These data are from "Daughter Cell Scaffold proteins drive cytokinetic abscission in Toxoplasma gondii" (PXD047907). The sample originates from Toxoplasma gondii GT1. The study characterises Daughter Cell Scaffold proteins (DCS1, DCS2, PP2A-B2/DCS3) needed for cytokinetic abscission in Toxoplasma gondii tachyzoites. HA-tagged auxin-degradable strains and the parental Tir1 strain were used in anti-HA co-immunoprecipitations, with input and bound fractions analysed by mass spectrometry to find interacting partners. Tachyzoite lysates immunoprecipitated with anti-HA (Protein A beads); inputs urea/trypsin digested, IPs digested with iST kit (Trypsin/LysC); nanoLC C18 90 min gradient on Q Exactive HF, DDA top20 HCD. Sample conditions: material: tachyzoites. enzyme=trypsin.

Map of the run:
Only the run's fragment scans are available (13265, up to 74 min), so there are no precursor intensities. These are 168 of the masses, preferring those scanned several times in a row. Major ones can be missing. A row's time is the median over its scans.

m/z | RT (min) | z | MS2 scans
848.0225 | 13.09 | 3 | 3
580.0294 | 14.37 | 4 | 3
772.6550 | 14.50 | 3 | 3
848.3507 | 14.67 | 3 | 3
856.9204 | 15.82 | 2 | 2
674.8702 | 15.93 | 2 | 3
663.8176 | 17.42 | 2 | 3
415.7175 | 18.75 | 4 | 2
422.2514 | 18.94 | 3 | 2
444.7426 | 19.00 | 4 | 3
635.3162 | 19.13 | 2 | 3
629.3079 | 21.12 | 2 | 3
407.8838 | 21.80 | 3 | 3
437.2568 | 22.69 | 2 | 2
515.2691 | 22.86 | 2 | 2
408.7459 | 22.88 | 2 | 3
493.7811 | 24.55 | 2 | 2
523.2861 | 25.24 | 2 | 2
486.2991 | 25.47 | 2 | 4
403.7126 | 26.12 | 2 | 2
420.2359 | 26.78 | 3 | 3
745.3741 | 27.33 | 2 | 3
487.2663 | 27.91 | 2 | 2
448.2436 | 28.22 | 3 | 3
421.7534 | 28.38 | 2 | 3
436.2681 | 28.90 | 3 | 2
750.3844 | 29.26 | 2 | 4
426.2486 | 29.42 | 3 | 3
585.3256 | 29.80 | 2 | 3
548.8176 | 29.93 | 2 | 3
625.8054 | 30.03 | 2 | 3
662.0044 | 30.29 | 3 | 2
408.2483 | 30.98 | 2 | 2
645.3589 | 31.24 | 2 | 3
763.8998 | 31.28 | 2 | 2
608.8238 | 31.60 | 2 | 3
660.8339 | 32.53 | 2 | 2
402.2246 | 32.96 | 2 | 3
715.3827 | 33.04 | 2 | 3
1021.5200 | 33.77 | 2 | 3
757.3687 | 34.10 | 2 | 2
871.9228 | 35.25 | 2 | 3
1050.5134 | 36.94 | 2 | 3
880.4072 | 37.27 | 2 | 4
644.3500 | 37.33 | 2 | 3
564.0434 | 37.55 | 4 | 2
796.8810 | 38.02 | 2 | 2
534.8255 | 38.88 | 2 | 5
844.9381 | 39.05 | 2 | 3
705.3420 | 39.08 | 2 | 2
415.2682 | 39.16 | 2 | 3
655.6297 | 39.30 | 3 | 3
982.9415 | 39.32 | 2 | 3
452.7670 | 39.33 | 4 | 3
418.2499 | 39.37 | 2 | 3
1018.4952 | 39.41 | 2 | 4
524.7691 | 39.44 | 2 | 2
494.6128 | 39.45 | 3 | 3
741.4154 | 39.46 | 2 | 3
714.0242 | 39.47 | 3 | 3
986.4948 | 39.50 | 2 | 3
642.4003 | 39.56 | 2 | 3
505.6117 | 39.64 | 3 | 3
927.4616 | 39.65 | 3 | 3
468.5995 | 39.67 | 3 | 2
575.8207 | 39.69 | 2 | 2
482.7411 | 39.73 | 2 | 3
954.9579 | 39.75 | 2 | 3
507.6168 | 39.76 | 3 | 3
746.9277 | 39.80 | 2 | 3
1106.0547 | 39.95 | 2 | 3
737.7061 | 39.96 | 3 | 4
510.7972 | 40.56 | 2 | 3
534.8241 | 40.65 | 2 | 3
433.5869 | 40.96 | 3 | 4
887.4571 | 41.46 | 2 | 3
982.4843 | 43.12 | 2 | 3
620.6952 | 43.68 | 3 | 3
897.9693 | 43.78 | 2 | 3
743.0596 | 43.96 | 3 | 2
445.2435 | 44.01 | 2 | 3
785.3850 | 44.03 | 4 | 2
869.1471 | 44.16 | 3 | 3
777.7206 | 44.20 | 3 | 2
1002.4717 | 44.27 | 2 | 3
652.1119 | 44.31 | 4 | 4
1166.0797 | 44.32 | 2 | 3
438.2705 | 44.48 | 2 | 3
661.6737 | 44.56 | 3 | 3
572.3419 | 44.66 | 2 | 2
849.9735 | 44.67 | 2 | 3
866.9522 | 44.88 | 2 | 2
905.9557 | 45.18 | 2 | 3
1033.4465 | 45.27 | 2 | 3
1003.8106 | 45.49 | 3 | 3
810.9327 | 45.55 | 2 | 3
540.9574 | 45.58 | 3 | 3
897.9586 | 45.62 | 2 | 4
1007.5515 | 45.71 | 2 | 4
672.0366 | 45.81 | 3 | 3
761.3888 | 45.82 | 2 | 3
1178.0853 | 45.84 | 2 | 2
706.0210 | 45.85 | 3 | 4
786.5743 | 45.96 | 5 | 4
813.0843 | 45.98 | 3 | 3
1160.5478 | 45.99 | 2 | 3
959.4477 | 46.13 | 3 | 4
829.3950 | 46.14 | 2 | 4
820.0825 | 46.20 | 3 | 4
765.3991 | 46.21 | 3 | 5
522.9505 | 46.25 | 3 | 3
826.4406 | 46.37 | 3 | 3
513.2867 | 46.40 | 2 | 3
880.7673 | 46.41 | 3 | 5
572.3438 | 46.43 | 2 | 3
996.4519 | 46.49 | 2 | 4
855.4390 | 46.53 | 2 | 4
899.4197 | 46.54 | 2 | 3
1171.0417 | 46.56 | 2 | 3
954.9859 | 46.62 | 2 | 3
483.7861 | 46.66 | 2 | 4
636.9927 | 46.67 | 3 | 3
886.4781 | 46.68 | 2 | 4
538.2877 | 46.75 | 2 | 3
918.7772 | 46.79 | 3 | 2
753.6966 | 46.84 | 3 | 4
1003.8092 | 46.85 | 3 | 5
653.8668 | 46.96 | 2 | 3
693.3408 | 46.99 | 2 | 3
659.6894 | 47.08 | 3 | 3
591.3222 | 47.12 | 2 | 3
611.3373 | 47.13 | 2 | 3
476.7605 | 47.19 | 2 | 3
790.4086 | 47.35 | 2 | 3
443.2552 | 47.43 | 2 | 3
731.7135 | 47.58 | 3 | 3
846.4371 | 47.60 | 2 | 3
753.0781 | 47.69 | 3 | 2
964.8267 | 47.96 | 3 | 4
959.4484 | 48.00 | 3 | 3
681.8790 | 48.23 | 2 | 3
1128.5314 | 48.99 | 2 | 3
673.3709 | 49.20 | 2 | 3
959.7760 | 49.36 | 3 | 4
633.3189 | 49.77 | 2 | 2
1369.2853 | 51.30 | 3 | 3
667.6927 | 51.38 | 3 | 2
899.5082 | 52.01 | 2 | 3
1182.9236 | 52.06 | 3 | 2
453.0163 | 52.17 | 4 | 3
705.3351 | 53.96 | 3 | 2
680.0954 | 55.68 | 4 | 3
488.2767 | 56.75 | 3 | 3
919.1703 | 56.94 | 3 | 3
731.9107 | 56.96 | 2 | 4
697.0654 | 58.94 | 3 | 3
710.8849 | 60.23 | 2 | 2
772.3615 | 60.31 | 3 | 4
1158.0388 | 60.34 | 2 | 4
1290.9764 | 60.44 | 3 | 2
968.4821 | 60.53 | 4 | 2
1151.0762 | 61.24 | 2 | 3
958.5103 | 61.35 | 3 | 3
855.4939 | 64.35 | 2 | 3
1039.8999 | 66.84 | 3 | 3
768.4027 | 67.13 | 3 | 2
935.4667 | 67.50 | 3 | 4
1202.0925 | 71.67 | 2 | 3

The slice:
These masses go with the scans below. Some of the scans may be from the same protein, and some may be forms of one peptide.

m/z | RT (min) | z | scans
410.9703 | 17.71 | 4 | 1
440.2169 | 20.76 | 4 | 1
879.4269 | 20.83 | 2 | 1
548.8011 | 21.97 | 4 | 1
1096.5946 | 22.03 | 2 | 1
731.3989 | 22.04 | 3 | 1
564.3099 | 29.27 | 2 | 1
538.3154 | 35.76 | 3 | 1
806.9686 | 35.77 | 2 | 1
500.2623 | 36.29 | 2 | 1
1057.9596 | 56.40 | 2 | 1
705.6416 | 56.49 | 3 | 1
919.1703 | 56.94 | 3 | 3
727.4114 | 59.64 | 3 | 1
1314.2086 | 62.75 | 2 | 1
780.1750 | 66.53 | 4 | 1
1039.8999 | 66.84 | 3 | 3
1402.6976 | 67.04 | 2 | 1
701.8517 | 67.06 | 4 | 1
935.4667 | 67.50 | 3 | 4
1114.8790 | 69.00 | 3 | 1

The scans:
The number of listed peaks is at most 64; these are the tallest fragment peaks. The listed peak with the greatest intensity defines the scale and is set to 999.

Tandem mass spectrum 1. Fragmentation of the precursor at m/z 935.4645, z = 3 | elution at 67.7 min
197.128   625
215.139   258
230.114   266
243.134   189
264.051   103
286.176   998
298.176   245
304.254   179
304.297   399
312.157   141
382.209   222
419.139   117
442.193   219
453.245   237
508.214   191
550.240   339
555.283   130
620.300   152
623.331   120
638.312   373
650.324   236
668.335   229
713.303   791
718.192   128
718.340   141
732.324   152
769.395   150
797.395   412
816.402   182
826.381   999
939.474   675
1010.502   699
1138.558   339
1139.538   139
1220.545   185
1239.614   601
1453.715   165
Fragment ions:
y4	550.24
y5 +Y	713.30
y6 +I	826.38
y7 +I	939.47
y8 +A	1010.50
y9 +Q	1138.56
y10 +T	1239.61
b2 +LE	243.13
b6	732.32
y11-NH3(2+)	668.34
b10-H2O	1220.55
a2	215.14
internal TQ	230.11
Best match: LETLC(+57.02)DLYETLTITQAIIYC(+57.02)NTR
Estimated confidence: fairly high, 90%

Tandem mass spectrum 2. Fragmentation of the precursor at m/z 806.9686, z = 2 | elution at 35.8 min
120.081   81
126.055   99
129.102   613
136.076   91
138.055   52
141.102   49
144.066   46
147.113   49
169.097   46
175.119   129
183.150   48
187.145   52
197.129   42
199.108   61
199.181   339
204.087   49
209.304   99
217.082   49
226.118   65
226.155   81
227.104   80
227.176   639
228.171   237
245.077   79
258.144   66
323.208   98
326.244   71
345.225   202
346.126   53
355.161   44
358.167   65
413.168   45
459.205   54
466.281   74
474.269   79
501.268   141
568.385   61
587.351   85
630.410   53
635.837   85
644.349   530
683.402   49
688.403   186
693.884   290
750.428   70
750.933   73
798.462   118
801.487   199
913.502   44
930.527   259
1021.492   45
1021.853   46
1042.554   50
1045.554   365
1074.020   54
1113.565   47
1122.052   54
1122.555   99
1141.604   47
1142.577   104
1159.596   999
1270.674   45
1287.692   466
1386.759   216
Fragment ions:
y1 +R	175.12
y3 +GI	345.23
y4 +E	474.27
y5 +L	587.35
y6 +T	688.40
y7 +L	801.49
y8 +E	930.53
y9 +D	1045.55
y10 +N	1159.60
y11 +K	1287.69
y11(2+)	644.35
y12 +V	1386.76
y12(2+)	693.88
y13(2+) +L	750.43
b2 +IL	227.18
b3 +V	326.24
b5 +KN	568.39
y8-NH3	913.50
y10-NH3	1142.58
y11-NH3	1270.67
y11-NH3(2+)	635.84
a2	199.18
precursor-NH3(2+)	798.46
internal DE-CO	217.08
internal VK	228.17
internal DE	245.08
y13(2+) M+1	750.93
Best match: ILVKNDELTLEGIR
Estimated confidence: high, 99%

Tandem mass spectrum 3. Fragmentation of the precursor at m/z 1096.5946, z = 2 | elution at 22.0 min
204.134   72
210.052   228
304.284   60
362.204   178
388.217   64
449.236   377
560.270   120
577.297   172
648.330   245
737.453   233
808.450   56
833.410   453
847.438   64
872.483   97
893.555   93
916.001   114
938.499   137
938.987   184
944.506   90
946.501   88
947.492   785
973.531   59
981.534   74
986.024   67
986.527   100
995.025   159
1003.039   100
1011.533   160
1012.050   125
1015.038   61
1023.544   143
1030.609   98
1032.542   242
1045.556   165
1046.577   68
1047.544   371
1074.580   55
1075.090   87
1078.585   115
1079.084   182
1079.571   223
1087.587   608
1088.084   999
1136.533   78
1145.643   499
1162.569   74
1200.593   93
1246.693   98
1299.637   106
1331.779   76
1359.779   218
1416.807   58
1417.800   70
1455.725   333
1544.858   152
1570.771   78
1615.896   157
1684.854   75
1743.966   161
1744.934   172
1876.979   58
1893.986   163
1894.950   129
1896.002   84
Fragment ions:
y2 +GK	204.13
y4 +GT	362.20
y5 +S	449.24
y6 +Q	577.30
y7 +A	648.33
y9 +GQ	833.41
y10 +I	946.50
y11 +T	1047.54
y12 +D	1162.57
y13 +H	1299.64
y14 +R	1455.73
y15 +D	1570.77
y18 +PIL	1893.99
y18(2+)	947.49
y19(2+) +K	1011.53
b7	737.45
b8 +R	893.56
b9 +H	1030.61
b10 +D	1145.64
b11 +T	1246.69
b12 +I	1359.78
b13 +G	1416.81
b14 +Q	1544.86
b15 +A	1615.90
b15(2+)	808.45
b16 +Q	1743.97
b16(2+)	872.48
b17(2+) +S	916.00
b18(2+) +G	944.51
b19(2+) +T	995.03
b20(2+) +G	1023.54
y6-NH3	560.27
y18-NH3	1876.98
y18-H2O(2+)	938.50
y18-NH3(2+)	938.99
y19-NH3(2+)	1003.04
b19-H2O(2+)	986.02
b19-NH3(2+)	986.53
b20-NH3(2+)	1015.04
a12	1331.78
precursor-H2O(2+)	1087.59
precursor-NH3(2+)	1088.08
b13 M+1	1417.80
Best match: GIKPILDRHDTIGQAQSGTGK
Estimated confidence: high, 99%

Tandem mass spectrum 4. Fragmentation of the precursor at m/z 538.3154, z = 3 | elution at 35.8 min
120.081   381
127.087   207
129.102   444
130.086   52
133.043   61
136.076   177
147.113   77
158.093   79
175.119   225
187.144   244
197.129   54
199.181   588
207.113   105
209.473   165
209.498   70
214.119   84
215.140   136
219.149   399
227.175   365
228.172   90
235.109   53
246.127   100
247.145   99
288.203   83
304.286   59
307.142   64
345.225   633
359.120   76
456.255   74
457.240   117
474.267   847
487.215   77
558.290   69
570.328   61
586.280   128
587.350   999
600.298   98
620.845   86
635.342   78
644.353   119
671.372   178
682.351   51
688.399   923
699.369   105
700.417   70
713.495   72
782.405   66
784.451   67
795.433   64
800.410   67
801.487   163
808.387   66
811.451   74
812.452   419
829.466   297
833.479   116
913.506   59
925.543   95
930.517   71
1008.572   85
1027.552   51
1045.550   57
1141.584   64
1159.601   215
Same neutral mass as scan 2, in a different charge state and at about the same time. Recurring here: that scan's y4, y5, y6, y7, y8, y9, y10 and y11(2+).
Fragment ions:
y1 +R	175.12
y2 +I	288.20
y3 +G	345.23
y4 +E	474.27
y5 +L	587.35
y6 +T	688.40
y7 +L	801.49
y8 +E	930.52
y9 +D	1045.55
y10 +N	1159.60
y11(2+) +K	644.35
b2 +IL	227.18
b7	812.45
b8 +L	925.54
y1-NH3	158.09
y4-H2O	456.26
y4-NH3	457.24
y6-NH3	671.37
y7-NH3	784.45
y8-NH3	913.51
y9-H2O	1027.55
y10-H2O	1141.58
y11-H2O(2+)	635.34
b7-NH3	795.43
b9-H2O	1008.57
a2	199.18
internal LT-CO	187.14
internal LT-H2O	197.13
internal LT	215.14
internal VK	228.17
internal NDE	359.12
internal KNDE	487.22
Best match: ILVKNDELTLEGIR
Estimated confidence: high, 99%

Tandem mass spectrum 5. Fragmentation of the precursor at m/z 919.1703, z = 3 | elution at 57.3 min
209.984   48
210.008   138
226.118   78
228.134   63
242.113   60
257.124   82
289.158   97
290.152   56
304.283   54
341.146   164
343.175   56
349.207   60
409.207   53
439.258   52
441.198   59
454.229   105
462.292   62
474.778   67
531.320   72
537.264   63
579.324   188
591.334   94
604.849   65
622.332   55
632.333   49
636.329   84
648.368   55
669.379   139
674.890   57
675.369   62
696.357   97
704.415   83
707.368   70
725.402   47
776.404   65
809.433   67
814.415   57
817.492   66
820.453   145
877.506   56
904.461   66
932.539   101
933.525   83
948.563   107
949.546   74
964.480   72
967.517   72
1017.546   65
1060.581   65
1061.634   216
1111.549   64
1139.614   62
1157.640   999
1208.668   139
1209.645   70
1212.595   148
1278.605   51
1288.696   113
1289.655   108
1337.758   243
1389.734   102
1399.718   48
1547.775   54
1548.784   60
Fragment ions:
y3 +TTK	349.21
y4 +L	462.29
y5 +E	591.33
y6 +L	704.42
y7 +I	817.49
y8 +D	932.54
y9 +Q	1060.58
y10 +P	1157.64
y10(2+)	579.32
y11 +M	1288.70
y12 +T	1389.73
y14 +SA	1547.78
y16(2+) +LF	904.46
b8	877.51
b8(2+)	439.26
b9 +A	948.56
b9(2+)	474.78
b10 +L	1061.63
b10(2+)	531.32
b11(2+) +F	604.85
b12(2+) +S	648.37
y10-H2O	1139.61
y11-NH3(2+)	636.33
b13-H2O(2+)	674.89
b13-NH3(2+)	675.37
b14-H2O(2+)	725.40
b19-H2O(2+)	1017.55
internal PQ	226.12
internal VQ	228.13
internal PQD	341.15
internal PPDV	409.21
internal PQDI	454.23
internal PPDVQ	537.26
internal PQDILE	696.36
y14 M+1	1548.78
Best match: KLPPDVQVALFSATMPQDILELTTK
Estimated confidence: high, 99%

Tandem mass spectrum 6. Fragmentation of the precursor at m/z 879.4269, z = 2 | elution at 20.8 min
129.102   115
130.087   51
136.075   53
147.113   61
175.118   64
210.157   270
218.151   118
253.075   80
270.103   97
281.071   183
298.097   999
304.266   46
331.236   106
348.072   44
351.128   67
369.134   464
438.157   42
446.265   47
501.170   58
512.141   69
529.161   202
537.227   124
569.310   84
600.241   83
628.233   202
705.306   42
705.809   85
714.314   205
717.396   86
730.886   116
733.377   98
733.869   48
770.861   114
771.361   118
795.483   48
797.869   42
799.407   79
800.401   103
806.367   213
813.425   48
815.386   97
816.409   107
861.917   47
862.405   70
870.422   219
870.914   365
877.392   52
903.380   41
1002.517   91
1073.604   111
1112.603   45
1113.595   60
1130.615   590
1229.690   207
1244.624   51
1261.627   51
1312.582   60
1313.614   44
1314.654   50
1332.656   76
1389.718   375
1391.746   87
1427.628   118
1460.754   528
Fragment ions:
y1 +K	147.11
y2 +A	218.15
y3 +I	331.24
y4 +D	446.27
y6 +RD	717.40
y10	1073.60
y11 +G	1130.62
y12 +V	1229.69
y13 +C(+57.02)	1389.72
y14 +A	1460.75
y14(2+)	730.89
y15(2+) +H	799.41
b2 +C(+57.02)H	298.10
b3 +A	369.13
b4 +C(+57.02)	529.16
b5 +V	628.23
b12	1312.58
b13 +D	1427.63
b13(2+)	714.31
b14(2+) +I	770.86
b15(2+) +A	806.37
y1-H2O	129.10
y1-NH3	130.09
y11-H2O	1112.60
y11-NH3	1113.60
b3-H2O	351.13
b13-H2O(2+)	705.31
b13-NH3(2+)	705.81
b15-NH3(2+)	797.87
a2	270.10
a4	501.17
a5	600.24
precursor-H2O(2+)	870.42
precursor-NH3(2+)	870.91
b14(2+) M+1	771.36
Best match: C(+57.02)HAC(+57.02)VGGTVVRDDIAK
Estimated confidence: high, 99%

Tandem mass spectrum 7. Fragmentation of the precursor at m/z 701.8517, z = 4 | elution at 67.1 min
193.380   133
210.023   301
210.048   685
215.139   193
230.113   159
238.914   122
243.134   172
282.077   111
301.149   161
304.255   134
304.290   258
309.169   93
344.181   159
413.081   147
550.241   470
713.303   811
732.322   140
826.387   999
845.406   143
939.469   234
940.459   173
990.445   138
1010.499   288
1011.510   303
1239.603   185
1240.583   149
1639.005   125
Same neutral mass as scan 1, in a different charge state. Recurring here: that scan's b2, b6, y4, y5, y6, y7, y8 and y10.
Fragment ions:
y4	550.24
y5 +Y	713.30
y6 +I	826.39
y7 +I	939.47
y8 +A	1010.50
y10 +TQ	1239.60
b2 +LE	243.13
b3 +T	344.18
b6 +LC(+57.02)D	732.32
b7 +L	845.41
a2	215.14
internal TQ	230.11
internal TQA	301.15
y8 M+1	1011.51
Best match: LETLC(+57.02)DLYETLTITQAIIYC(+57.02)NTR
Estimated confidence: fairly high, 90%

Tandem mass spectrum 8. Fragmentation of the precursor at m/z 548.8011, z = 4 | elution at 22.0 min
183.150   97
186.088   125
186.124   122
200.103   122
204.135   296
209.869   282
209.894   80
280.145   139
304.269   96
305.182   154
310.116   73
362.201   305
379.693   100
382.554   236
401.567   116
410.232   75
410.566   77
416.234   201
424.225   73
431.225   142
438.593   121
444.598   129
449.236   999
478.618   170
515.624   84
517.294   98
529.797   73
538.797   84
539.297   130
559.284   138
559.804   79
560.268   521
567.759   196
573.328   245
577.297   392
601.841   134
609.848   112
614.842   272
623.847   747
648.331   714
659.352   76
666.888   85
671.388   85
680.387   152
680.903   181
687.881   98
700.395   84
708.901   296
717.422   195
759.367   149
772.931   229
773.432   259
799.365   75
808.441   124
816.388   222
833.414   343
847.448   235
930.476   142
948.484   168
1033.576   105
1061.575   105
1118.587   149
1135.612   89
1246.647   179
Same neutral mass as scan 3, in a different charge state and at about the same time. Shared peaks include that scan's b15(2+), y2, y4, y5, y6, y7 and y9.
Fragment ions:
y2 +GK	204.14
y3 +T	305.18
y4 +G	362.20
y5 +S	449.24
y6 +Q	577.30
y7 +A	648.33
y9 +GQ	833.41
b10(2+)	573.33
b10(3+)	382.55
b11(2+) +T	623.85
b11(3+)	416.23
b12(2+) +I	680.39
b13(2+) +G	708.90
b14(2+) +Q	772.93
b14(3+)	515.62
b15(2+) +A	808.44
b15(3+)	539.30
y2-H2O	186.12
y5-H2O	431.23
y6-H2O	559.28
y6-NH3	560.27
y6-H2O(2+)	280.15
y8-NH3	759.37
y8-H2O(2+)	379.69
y9-NH3	816.39
b11-H2O(2+)	614.84
b12-H2O(2+)	671.39
b13-NH3(2+)	700.40
internal GQ	186.09
internal QA	200.10
b14(2+) M+1	773.43
Best match: GIKPILDRHDTIGQAQSGTGK
Estimated confidence: high, 99%

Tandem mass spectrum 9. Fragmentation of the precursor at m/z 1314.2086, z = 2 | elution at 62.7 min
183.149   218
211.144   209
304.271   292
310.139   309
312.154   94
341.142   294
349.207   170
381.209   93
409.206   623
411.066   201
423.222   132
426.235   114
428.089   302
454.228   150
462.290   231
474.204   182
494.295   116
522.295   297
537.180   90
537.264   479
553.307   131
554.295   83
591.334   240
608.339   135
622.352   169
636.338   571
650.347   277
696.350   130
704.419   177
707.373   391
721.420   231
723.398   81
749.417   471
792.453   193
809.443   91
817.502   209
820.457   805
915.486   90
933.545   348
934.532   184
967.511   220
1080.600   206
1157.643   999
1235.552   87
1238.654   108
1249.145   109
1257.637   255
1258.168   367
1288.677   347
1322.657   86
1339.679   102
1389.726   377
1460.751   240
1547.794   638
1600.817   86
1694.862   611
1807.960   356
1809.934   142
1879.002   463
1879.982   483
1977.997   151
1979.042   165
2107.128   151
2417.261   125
Against scan 5, this peptide measures about 128.09 Da lighter. The peaks in common include that scan's y4, y5, y6, y7, y10, y11, y12 and y14. Moved by the same mass: that scan's b8 to 749.42 (b7 here), b10 to 933.55 (b9 here).
Fragment ions:
y3 +TTK	349.21
y4 +L	462.29
y5 +E	591.33
y6 +L	704.42
y7 +I	817.50
y10 +PQD	1157.64
y11 +M	1288.68
y12 +T	1389.73
y13 +A	1460.75
y14 +S	1547.79
y15 +F	1694.86
y16 +L	1807.96
y17 +A	1879.00
y22	2417.26
y23(2+) +P	1257.64
b2 +LP	211.14
b4 +PD	423.22
b5 +V	522.30
b6 +Q	650.35
b7 +V	749.42
b8 +A	820.46
b9 +L	933.55
b10 +F	1080.60
b12 +SA	1238.65
y8-NH3	915.49
y23-NH3(2+)	1249.15
a2	183.15
a5	494.30
a6	622.35
a7	721.42
internal PPD	310.14
internal PDV	312.15
internal PQD	341.14
internal PPDV	409.21
internal PQDI	454.23
internal PPDVQ	537.26
internal PPDVQV	636.34
internal PQDILE	696.35
Best match: LPPDVQVALFSATMPQDILELTTK
Estimated confidence: high, 99%

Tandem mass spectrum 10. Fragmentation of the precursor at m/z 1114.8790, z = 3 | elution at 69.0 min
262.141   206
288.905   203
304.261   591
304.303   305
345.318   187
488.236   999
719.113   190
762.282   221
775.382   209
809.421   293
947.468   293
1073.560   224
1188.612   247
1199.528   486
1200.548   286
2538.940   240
Fragment ions:
y2 +DK	262.14
y4 +PE	488.24
y7 +SSL	775.38
y9 +AT	947.47
y12 +GLA	1188.61
b7	762.28
b11	1199.53
Best match: DATDTEEPLNLPPIC(+57.02)IIDFGLAATSSLPEDK
Estimated confidence: low, 60%

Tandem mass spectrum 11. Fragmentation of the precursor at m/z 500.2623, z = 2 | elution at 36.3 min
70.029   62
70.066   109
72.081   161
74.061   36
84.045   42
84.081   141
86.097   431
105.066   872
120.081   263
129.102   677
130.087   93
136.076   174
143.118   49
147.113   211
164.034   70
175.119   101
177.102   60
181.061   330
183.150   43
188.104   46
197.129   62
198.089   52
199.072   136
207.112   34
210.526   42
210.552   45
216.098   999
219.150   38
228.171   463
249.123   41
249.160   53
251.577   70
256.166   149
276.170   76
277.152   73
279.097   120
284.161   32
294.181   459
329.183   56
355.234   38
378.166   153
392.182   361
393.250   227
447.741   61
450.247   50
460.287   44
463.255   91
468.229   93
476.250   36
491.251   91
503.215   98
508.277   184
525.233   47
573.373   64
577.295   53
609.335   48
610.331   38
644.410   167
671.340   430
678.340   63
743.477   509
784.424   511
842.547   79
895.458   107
Fragment ions:
y1 +K	147.11
y2 +F	294.18
y3 +V	393.25
y4 +D	508.28
y5 +Y	671.34
y6 +I	784.42
b2 +SQ	216.10
b3 +I	329.18
y1-H2O	129.10
y1-NH3	130.09
y2-H2O	276.17
y2-NH3	277.15
y7-NH3	895.46
y7-H2O(2+)	447.74
b2-H2O	198.09
b2-NH3	199.07
a2	188.10
precursor-H2O(2+)	491.25
internal YD	279.10
internal YDV	378.17
internal IYD	392.18
internal YDVF	525.23
immonium V	72.08
immonium Q-NH3	84.05
immonium K-NH3	84.08
immonium L/I	86.10
immonium F	120.08
immonium Y	136.08
Best match: SQIYDVFK
Estimated confidence: high, 99%

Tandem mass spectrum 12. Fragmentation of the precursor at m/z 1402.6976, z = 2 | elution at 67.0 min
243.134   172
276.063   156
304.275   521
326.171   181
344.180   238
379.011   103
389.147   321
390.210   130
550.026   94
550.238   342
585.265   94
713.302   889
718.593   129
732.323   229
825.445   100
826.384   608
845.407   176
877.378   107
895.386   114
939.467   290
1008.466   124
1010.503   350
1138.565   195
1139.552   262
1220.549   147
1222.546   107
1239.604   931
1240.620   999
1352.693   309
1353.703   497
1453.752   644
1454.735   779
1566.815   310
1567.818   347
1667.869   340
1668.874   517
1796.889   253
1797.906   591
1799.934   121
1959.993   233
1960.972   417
Same neutral mass as scan 7, at another charge and at about the same time. Recurring here: that scan's b6, b7, y4, y5, y6, y7, y8 and y10.
Fragment ions:
y3 +NTR	390.21
y4 +C(+57.02)	550.24
y5 +Y	713.30
y6 +I	826.38
y7 +I	939.47
y8 +A	1010.50
y9 +Q	1138.57
y10 +T	1239.60
y11 +I	1352.69
y12 +T	1453.75
y13 +L	1566.82
y14 +T	1667.87
y16 +YE	1959.99
b2 +LE	243.13
b3 +T	344.18
b6 +LC(+57.02)D	732.32
b7 +L	845.41
b8 +Y	1008.47
b3-H2O	326.17
b10-H2O	1220.55
b17-H2O	1960.97
internal C(+57.02)D	276.06
internal LC(+57.02)D	389.15
y11 M+1	1353.70
y13 M+1	1567.82
y14 M+1	1668.87
Best match: LETLC(+57.02)DLYETLTITQAIIYC(+57.02)NTR
Estimated confidence: high, 99%

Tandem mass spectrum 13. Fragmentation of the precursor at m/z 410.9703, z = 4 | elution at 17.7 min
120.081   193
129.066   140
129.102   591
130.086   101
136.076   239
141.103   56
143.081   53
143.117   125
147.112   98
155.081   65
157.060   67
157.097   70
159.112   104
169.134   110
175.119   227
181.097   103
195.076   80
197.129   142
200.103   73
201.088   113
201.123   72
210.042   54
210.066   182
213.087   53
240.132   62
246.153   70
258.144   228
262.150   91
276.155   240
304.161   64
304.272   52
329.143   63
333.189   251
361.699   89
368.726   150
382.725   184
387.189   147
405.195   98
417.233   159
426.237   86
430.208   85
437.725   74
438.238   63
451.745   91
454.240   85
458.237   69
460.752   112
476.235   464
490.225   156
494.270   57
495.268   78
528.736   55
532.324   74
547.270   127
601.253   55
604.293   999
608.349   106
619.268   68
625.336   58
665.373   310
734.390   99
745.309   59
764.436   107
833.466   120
Fragment ions:
y1 +K	147.11
y2 +E	276.16
y3 +E	405.20
y4 +A	476.24
y5 +A	547.27
y6 +G	604.29
b5	495.27
b6 +L	608.35
b7 +G	665.37
b7(2+)	333.19
b8 +V	764.44
b8(2+)	382.73
b9(2+) +S	426.24
y1-H2O	129.10
y1-NH3	130.09
y2-H2O	258.14
y3-H2O	387.19
y9-H2O(2+)	430.21
b9-H2O	833.47
b9-H2O(2+)	417.23
b10-H2O(2+)	460.75
internal GA	129.07
internal AA	143.08
internal GV	157.10
internal GAA	200.10
internal AE	201.09
internal GAAE	329.14
Best match: KSHAALGVSSVGAAEEK
Estimated confidence: high, 99%

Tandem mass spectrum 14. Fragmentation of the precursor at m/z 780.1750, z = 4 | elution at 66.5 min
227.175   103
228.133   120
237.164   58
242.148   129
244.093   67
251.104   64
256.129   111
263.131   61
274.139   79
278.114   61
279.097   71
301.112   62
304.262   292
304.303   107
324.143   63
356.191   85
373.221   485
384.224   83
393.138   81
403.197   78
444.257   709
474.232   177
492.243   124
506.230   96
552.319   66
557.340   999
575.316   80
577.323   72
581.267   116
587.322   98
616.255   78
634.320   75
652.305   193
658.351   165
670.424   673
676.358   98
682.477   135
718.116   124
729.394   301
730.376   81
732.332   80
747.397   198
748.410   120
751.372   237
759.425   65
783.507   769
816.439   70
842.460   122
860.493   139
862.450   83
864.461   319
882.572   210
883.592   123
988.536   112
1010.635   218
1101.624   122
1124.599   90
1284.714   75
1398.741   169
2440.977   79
Fragment ions:
y3 +PTR	373.22
y4 +A	444.26
y5 +L	557.34
y6 +I	670.42
y7 +L	783.51
y8 +V	882.57
y9 +Q	1010.64
y11 +NC(+57.02)	1284.71
y12 +N	1398.74
b3 +TAT	274.14
b5 +FA	492.24
b7 +IA	676.36
b8 +A	747.40
b9 +L	860.49
b10 +Q	988.54
b11 +L	1101.62
y3-NH3	356.19
y10-NH3(2+)	577.32
b3-H2O	256.13
b4-H2O	403.20
b5-H2O	474.23
b6-H2O	587.32
b7-H2O	658.35
b8-H2O	729.39
internal LI	227.18
internal NI	228.13
internal LQ	242.15
internal DY-CO	251.10
internal YN	278.11
internal DY	279.10
internal AALQ	384.22
internal DYN	393.14
Best match: TATFAIAALQLIDYNINNC(+57.02)QVLILAPTR
Estimated confidence: high, 99%

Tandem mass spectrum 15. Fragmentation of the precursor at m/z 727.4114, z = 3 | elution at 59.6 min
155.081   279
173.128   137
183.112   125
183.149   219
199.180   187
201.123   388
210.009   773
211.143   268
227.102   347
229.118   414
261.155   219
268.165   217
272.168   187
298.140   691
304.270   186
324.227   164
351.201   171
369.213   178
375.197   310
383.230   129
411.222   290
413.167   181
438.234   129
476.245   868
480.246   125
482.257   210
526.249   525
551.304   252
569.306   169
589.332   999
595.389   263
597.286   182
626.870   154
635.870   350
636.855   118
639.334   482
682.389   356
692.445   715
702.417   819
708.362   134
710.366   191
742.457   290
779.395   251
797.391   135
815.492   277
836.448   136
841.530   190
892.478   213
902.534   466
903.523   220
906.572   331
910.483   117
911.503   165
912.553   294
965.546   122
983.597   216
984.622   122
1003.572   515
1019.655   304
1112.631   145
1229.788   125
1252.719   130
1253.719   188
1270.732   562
Fragment ions:
y2 +NK	261.16
y3 +N	375.20
y4 +T	476.25
y5 +L	589.33
y6 +I	702.42
y7 +L	815.49
y8 +S	902.53
y9 +T	1003.57
y12 +PGL	1270.73
y12(2+)	635.87
b2 +ID	229.12
b5 +PEA	526.25
b6 +I	639.33
b7 +A	710.37
b8 +S	797.39
b9 +L	910.48
y12-H2O	1252.72
y12-NH3	1253.72
y12-H2O(2+)	626.87
b8-H2O	779.40
b9-H2O	892.48
a2	201.12
internal PG	155.08
internal LP-CO	183.15
internal LP	211.14
internal PE	227.10
internal LPG	268.17
internal PEA	298.14
internal ASLP	369.21
internal PEAI	411.22
internal DPEA	413.17
internal PEAIA	482.26
Best match: IDPEAIASLPGLTSLILTNNK
Estimated confidence: high, 99%

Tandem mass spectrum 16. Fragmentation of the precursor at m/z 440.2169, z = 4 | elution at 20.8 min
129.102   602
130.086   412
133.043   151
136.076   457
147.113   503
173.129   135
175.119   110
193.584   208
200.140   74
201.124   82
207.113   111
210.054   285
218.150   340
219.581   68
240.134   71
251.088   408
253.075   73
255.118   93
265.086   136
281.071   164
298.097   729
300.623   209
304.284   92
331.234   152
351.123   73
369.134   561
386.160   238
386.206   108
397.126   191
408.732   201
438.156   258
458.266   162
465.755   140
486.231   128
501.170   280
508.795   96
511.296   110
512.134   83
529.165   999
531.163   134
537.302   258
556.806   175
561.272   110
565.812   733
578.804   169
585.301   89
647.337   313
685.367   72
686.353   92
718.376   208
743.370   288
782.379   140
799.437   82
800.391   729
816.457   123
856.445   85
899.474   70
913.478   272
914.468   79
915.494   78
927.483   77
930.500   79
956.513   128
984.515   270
Same neutral mass as scan 6, in a different charge state and at about the same time. Shared peaks include that scan's b2, b3, b4, y1, y2 and y3.
Fragment ions:
y1 +K	147.11
y2 +A	218.15
y3 +I	331.23
y7	816.46
y7(2+)	408.73
y8(2+) +V	458.27
y9(2+) +T	508.80
y10(2+) +G	537.30
y11(2+) +G	565.81
b2 +C(+57.02)H	298.10
b3 +A	369.13
b4 +C(+57.02)	529.17
b4(2+)	265.09
y1-H2O	129.10
y1-NH3	130.09
y2-H2O	200.14
y2-NH3	201.12
y7-NH3	799.44
y11-H2O(2+)	556.81
y13-H2O(2+)	686.35
b3-H2O	351.12
a1	133.04
a4	501.17
internal VRDD	486.23
Best match: C(+57.02)HAC(+57.02)VGGTVVRDDIAK
Estimated confidence: high, 99%

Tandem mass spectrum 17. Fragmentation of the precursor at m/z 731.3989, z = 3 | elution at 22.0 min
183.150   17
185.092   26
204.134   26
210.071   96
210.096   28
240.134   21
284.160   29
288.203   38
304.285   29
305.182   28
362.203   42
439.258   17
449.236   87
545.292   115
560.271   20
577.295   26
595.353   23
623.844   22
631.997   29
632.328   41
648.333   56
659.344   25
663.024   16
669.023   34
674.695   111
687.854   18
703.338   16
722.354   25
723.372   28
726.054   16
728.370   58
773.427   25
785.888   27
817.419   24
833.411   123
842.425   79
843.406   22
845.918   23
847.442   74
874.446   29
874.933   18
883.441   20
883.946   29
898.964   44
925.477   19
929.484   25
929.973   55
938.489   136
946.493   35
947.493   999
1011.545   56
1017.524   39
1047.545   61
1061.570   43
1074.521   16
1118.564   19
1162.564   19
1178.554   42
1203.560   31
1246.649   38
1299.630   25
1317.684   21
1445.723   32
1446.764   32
Same neutral mass as scan 3, in a different charge state and at about the same time. Recurring here: scan 3's y7, y9, y10, y11, y12, y13, y18(2+) and y19(2+).
Fragment ions:
y2 +GK	204.13
y3 +T	305.18
y4 +G	362.20
y5 +S	449.24
y6 +Q	577.30
y7 +A	648.33
y9 +GQ	833.41
y10 +I	946.49
y11 +T	1047.55
y12 +D	1162.56
y13 +H	1299.63
y14(2+) +R	728.37
y15(2+) +D	785.89
y16(2+) +L	842.43
y17(2+) +I	898.96
y18(2+) +P	947.49
y18(3+)	632.00
y19(2+) +K	1011.55
y19(3+)	674.70
b11(2+)	623.84
y6-NH3	560.27
y18-H2O(2+)	938.49
internal PILD	439.26
internal PILDR	595.35
y18(3+) M+1	632.33
Best match: GIKPILDRHDTIGQAQSGTGK
Estimated confidence: high, 99%

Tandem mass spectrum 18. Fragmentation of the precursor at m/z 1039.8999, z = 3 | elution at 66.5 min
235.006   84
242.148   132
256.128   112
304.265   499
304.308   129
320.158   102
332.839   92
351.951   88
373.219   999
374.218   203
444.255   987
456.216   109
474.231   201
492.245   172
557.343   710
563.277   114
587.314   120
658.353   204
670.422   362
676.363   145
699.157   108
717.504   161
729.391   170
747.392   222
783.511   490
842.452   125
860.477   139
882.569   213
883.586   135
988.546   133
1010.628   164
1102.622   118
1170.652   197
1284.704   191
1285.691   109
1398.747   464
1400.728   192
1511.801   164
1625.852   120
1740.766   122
Same neutral mass as scan 14, at another charge and at about the same time. The peaks in common include scan 14's y4, y5, y6, y7, y8, y9, y11 and y12.
Fragment ions:
y3 +PTR	373.22
y4 +A	444.26
y5 +L	557.34
y6 +I	670.42
y7 +L	783.51
y8 +V	882.57
y9 +Q	1010.63
y10 +C(+57.02)	1170.65
y11 +N	1284.70
y12 +N	1398.75
y14 +NI	1625.85
b5	492.25
b7 +IA	676.36
b8 +A	747.39
b9 +L	860.48
b10 +Q	988.55
b3-H2O	256.13
b5-H2O	474.23
b6-H2O	587.31
b7-H2O	658.35
b8-H2O	729.39
internal LQ	242.15
internal ATF	320.16
internal NINN	456.22
Best match: TATFAIAALQLIDYNINNC(+57.02)QVLILAPTR
Estimated confidence: high, 99%

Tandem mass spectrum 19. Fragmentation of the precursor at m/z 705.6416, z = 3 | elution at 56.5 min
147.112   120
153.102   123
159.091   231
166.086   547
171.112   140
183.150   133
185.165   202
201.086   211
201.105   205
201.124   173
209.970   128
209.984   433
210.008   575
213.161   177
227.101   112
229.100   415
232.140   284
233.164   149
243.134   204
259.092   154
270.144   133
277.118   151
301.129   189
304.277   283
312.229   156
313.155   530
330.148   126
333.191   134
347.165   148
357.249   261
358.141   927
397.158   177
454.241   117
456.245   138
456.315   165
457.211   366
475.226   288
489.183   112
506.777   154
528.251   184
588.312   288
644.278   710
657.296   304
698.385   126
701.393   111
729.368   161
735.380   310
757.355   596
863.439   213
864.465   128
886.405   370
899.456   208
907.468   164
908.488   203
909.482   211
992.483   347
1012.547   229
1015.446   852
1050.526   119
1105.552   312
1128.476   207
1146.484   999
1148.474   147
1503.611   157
Fragment ions:
y1 +F	166.09
y2 +F	313.16
b2 +HY	301.13
b5 +NTQ	644.28
b6 +I	757.36
b7 +E	886.41
b8 +E	1015.45
b9 +M	1146.48
b12 +PME	1503.61
b3-H2O	397.16
b9-H2O	1128.48
a6	729.37
internal EMP	358.14
internal PMEV	457.21
internal EMPM	489.18
internal PMEVA	528.25
Best match: HYNTQIEEMPMEVAEFF
Estimated confidence: high, 99%

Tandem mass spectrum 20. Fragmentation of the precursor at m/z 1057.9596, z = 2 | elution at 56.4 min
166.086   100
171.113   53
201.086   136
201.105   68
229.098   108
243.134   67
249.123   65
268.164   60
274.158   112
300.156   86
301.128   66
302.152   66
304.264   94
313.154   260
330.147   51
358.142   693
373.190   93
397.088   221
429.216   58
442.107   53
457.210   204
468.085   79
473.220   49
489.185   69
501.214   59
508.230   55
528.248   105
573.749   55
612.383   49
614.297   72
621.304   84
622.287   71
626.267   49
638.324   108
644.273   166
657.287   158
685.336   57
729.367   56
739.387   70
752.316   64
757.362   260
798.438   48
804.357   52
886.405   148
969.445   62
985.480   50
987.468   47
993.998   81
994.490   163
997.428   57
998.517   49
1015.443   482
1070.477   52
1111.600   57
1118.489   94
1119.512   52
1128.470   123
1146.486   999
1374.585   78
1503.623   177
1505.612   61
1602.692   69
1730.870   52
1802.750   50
The same neutral mass as scan 19, at another charge and at about the same time. The peaks in common include that scan's b5, b6, b7, b8, b9, b12, y1 and y2.
Fragment ions:
y1 +F	166.09
y2 +F	313.15
y8	969.45
b2 +HY	301.13
b5 +NTQ	644.27
b6 +I	757.36
b7 +E	886.41
b8 +E	1015.44
b8(2+)	508.23
b9 +M	1146.49
b9(2+)	573.75
b11 +PM	1374.59
b12 +E	1503.62
b12(2+)	752.32
b13 +V	1602.69
b15 +AE	1802.75
b5-H2O	626.27
b8-H2O	997.43
b9-H2O	1128.47
a6	729.37
a9	1118.49
internal VA	171.11
internal AE	201.09
internal IE	243.13
internal EVA	300.16
internal EMP	358.14
internal PMEV	457.21
internal EMPM	489.19
internal PMEVA	528.25
internal PMEVAE	657.29
Best match: HYNTQIEEMPMEVAEFF
Estimated confidence: high, 99%

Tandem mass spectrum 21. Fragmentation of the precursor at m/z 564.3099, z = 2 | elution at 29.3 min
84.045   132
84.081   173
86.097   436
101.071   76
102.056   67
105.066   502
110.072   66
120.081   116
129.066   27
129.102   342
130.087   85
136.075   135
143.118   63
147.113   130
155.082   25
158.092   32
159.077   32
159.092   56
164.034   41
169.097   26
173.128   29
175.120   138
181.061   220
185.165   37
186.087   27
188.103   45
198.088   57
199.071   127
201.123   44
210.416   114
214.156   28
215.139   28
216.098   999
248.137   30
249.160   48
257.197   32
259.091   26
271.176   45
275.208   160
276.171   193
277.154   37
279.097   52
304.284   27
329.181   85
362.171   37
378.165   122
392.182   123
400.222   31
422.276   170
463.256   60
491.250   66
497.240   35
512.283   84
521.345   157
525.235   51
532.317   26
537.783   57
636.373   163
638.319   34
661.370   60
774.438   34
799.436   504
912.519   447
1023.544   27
Relative to scan 11, this peptide measures about 128.10 Da heavier. The peaks in common include scan 11's b2, b3 and y1. Shifted by that mass: scan 11's y2 to 422.28 (y3 here), y3 to 521.35 (y4 here), y4 to 636.37 (y5 here), y5 to 799.44 (y6 here), y6 to 912.52 (y7 here).
Fragment ions:
y1 +K	147.11
y2 +K	275.21
y3 +F	422.28
y4 +V	521.35
y5 +D	636.37
y6 +Y	799.44
y6(2+)	400.22
y7 +I	912.52
b2 +SQ	216.10
b3 +I	329.18
y1-H2O	129.10
y1-NH3	130.09
y2-H2O	257.20
y8-NH3	1023.54
y8-NH3(2+)	512.28
b2-H2O	198.09
b2-NH3	199.07
a2	188.10
internal IY-CO	249.16
internal FK	276.17
internal IY	277.15
internal YD	279.10
internal DVF	362.17
internal YDV	378.17
internal IYD	392.18
internal IYDV	491.25
internal YDVF	525.24
immonium Q-NH3	84.05
immonium K-NH3	84.08
immonium L/I	86.10
immonium Q	101.07
immonium F	120.08
immonium Y	136.08
Best match: SQIYDVFKK
Estimated confidence: high, 99%

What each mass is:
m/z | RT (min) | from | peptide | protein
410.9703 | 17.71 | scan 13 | KSHAALGVSSVGAAEEK | Putative small nuclear ribonucleoprotein polypeptide A (A0A125YG91)
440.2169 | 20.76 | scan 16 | C(+57.02)HAC(+57.02)VGGTVVRDDIAK | RNA helicase (A0A125YLG0)
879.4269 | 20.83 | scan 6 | C(+57.02)HAC(+57.02)VGGTVVRDDIAK | RNA helicase (A0A125YLG0)
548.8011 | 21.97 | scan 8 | GIKPILDRHDTIGQAQSGTGK | RNA helicase (A0A125YLG0)
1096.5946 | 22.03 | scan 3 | GIKPILDRHDTIGQAQSGTGK | RNA helicase (A0A125YLG0)
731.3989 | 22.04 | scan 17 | GIKPILDRHDTIGQAQSGTGK | RNA helicase (A0A125YLG0)
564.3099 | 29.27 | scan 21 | SQIYDVFKK | RNA helicase (A0A125YLG0)
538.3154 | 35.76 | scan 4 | ILVKNDELTLEGIR | RNA helicase (A0A125YLG0)
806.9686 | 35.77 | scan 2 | ILVKNDELTLEGIR | RNA helicase (A0A125YLG0)
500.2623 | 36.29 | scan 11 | SQIYDVFK | RNA helicase (A0A125YLG0)
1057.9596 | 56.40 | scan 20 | HYNTQIEEMPMEVAEFF | RNA helicase (A0A125YLG0)
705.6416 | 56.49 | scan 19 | HYNTQIEEMPMEVAEFF | RNA helicase (A0A125YLG0)
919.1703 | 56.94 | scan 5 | KLPPDVQVALFSATMPQDILELTTK | RNA helicase (A0A125YLG0)
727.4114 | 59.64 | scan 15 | IDPEAIASLPGLTSLILTNNK | Putative small nuclear ribonucleoprotein polypeptide A (A0A125YG91)
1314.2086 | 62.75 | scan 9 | LPPDVQVALFSATMPQDILELTTK | RNA helicase (A0A125YLG0)
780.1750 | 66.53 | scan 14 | TATFAIAALQLIDYNINNC(+57.02)QVLILAPTR | RNA helicase (A0A125YLG0)
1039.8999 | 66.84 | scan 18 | TATFAIAALQLIDYNINNC(+57.02)QVLILAPTR | RNA helicase (A0A125YLG0)
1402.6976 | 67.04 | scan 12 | LETLC(+57.02)DLYETLTITQAIIYC(+57.02)NTR | RNA helicase (A0A125YLG0)
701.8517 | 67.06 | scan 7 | LETLC(+57.02)DLYETLTITQAIIYC(+57.02)NTR | RNA helicase (A0A125YLG0)
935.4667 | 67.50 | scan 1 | LETLC(+57.02)DLYETLTITQAIIYC(+57.02)NTR | RNA helicase (A0A125YLG0)
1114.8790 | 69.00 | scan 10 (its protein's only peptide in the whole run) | DATDTEEPLNLPPIC(+57.02)IIDFGLAATSSLPEDK (uncertain) | non-specific serine/threonine protein kinase (S7UZV4), if the peptide is right (rests on one peptide)

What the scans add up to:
- Scans 1, 2, 3, 4, 5, 6, 7, 8, 9, 11, 12, 14, 16, 17, 18, 19, 20 and 21: 10 peptides of RNA helicase (TGGT1_250770, A0A125YLG0). These scans cover residues 69-117, 138-153, 200-232, 240-253, 266-288 and 396-412 of its 412 residues.
- Scans 13 and 15: 2 peptides of Putative small nuclear ribonucleoprotein polypeptide A (TGGT1_229210, A0A125YG91). These scans cover residues 78-98 and 178-194 of its 254 residues.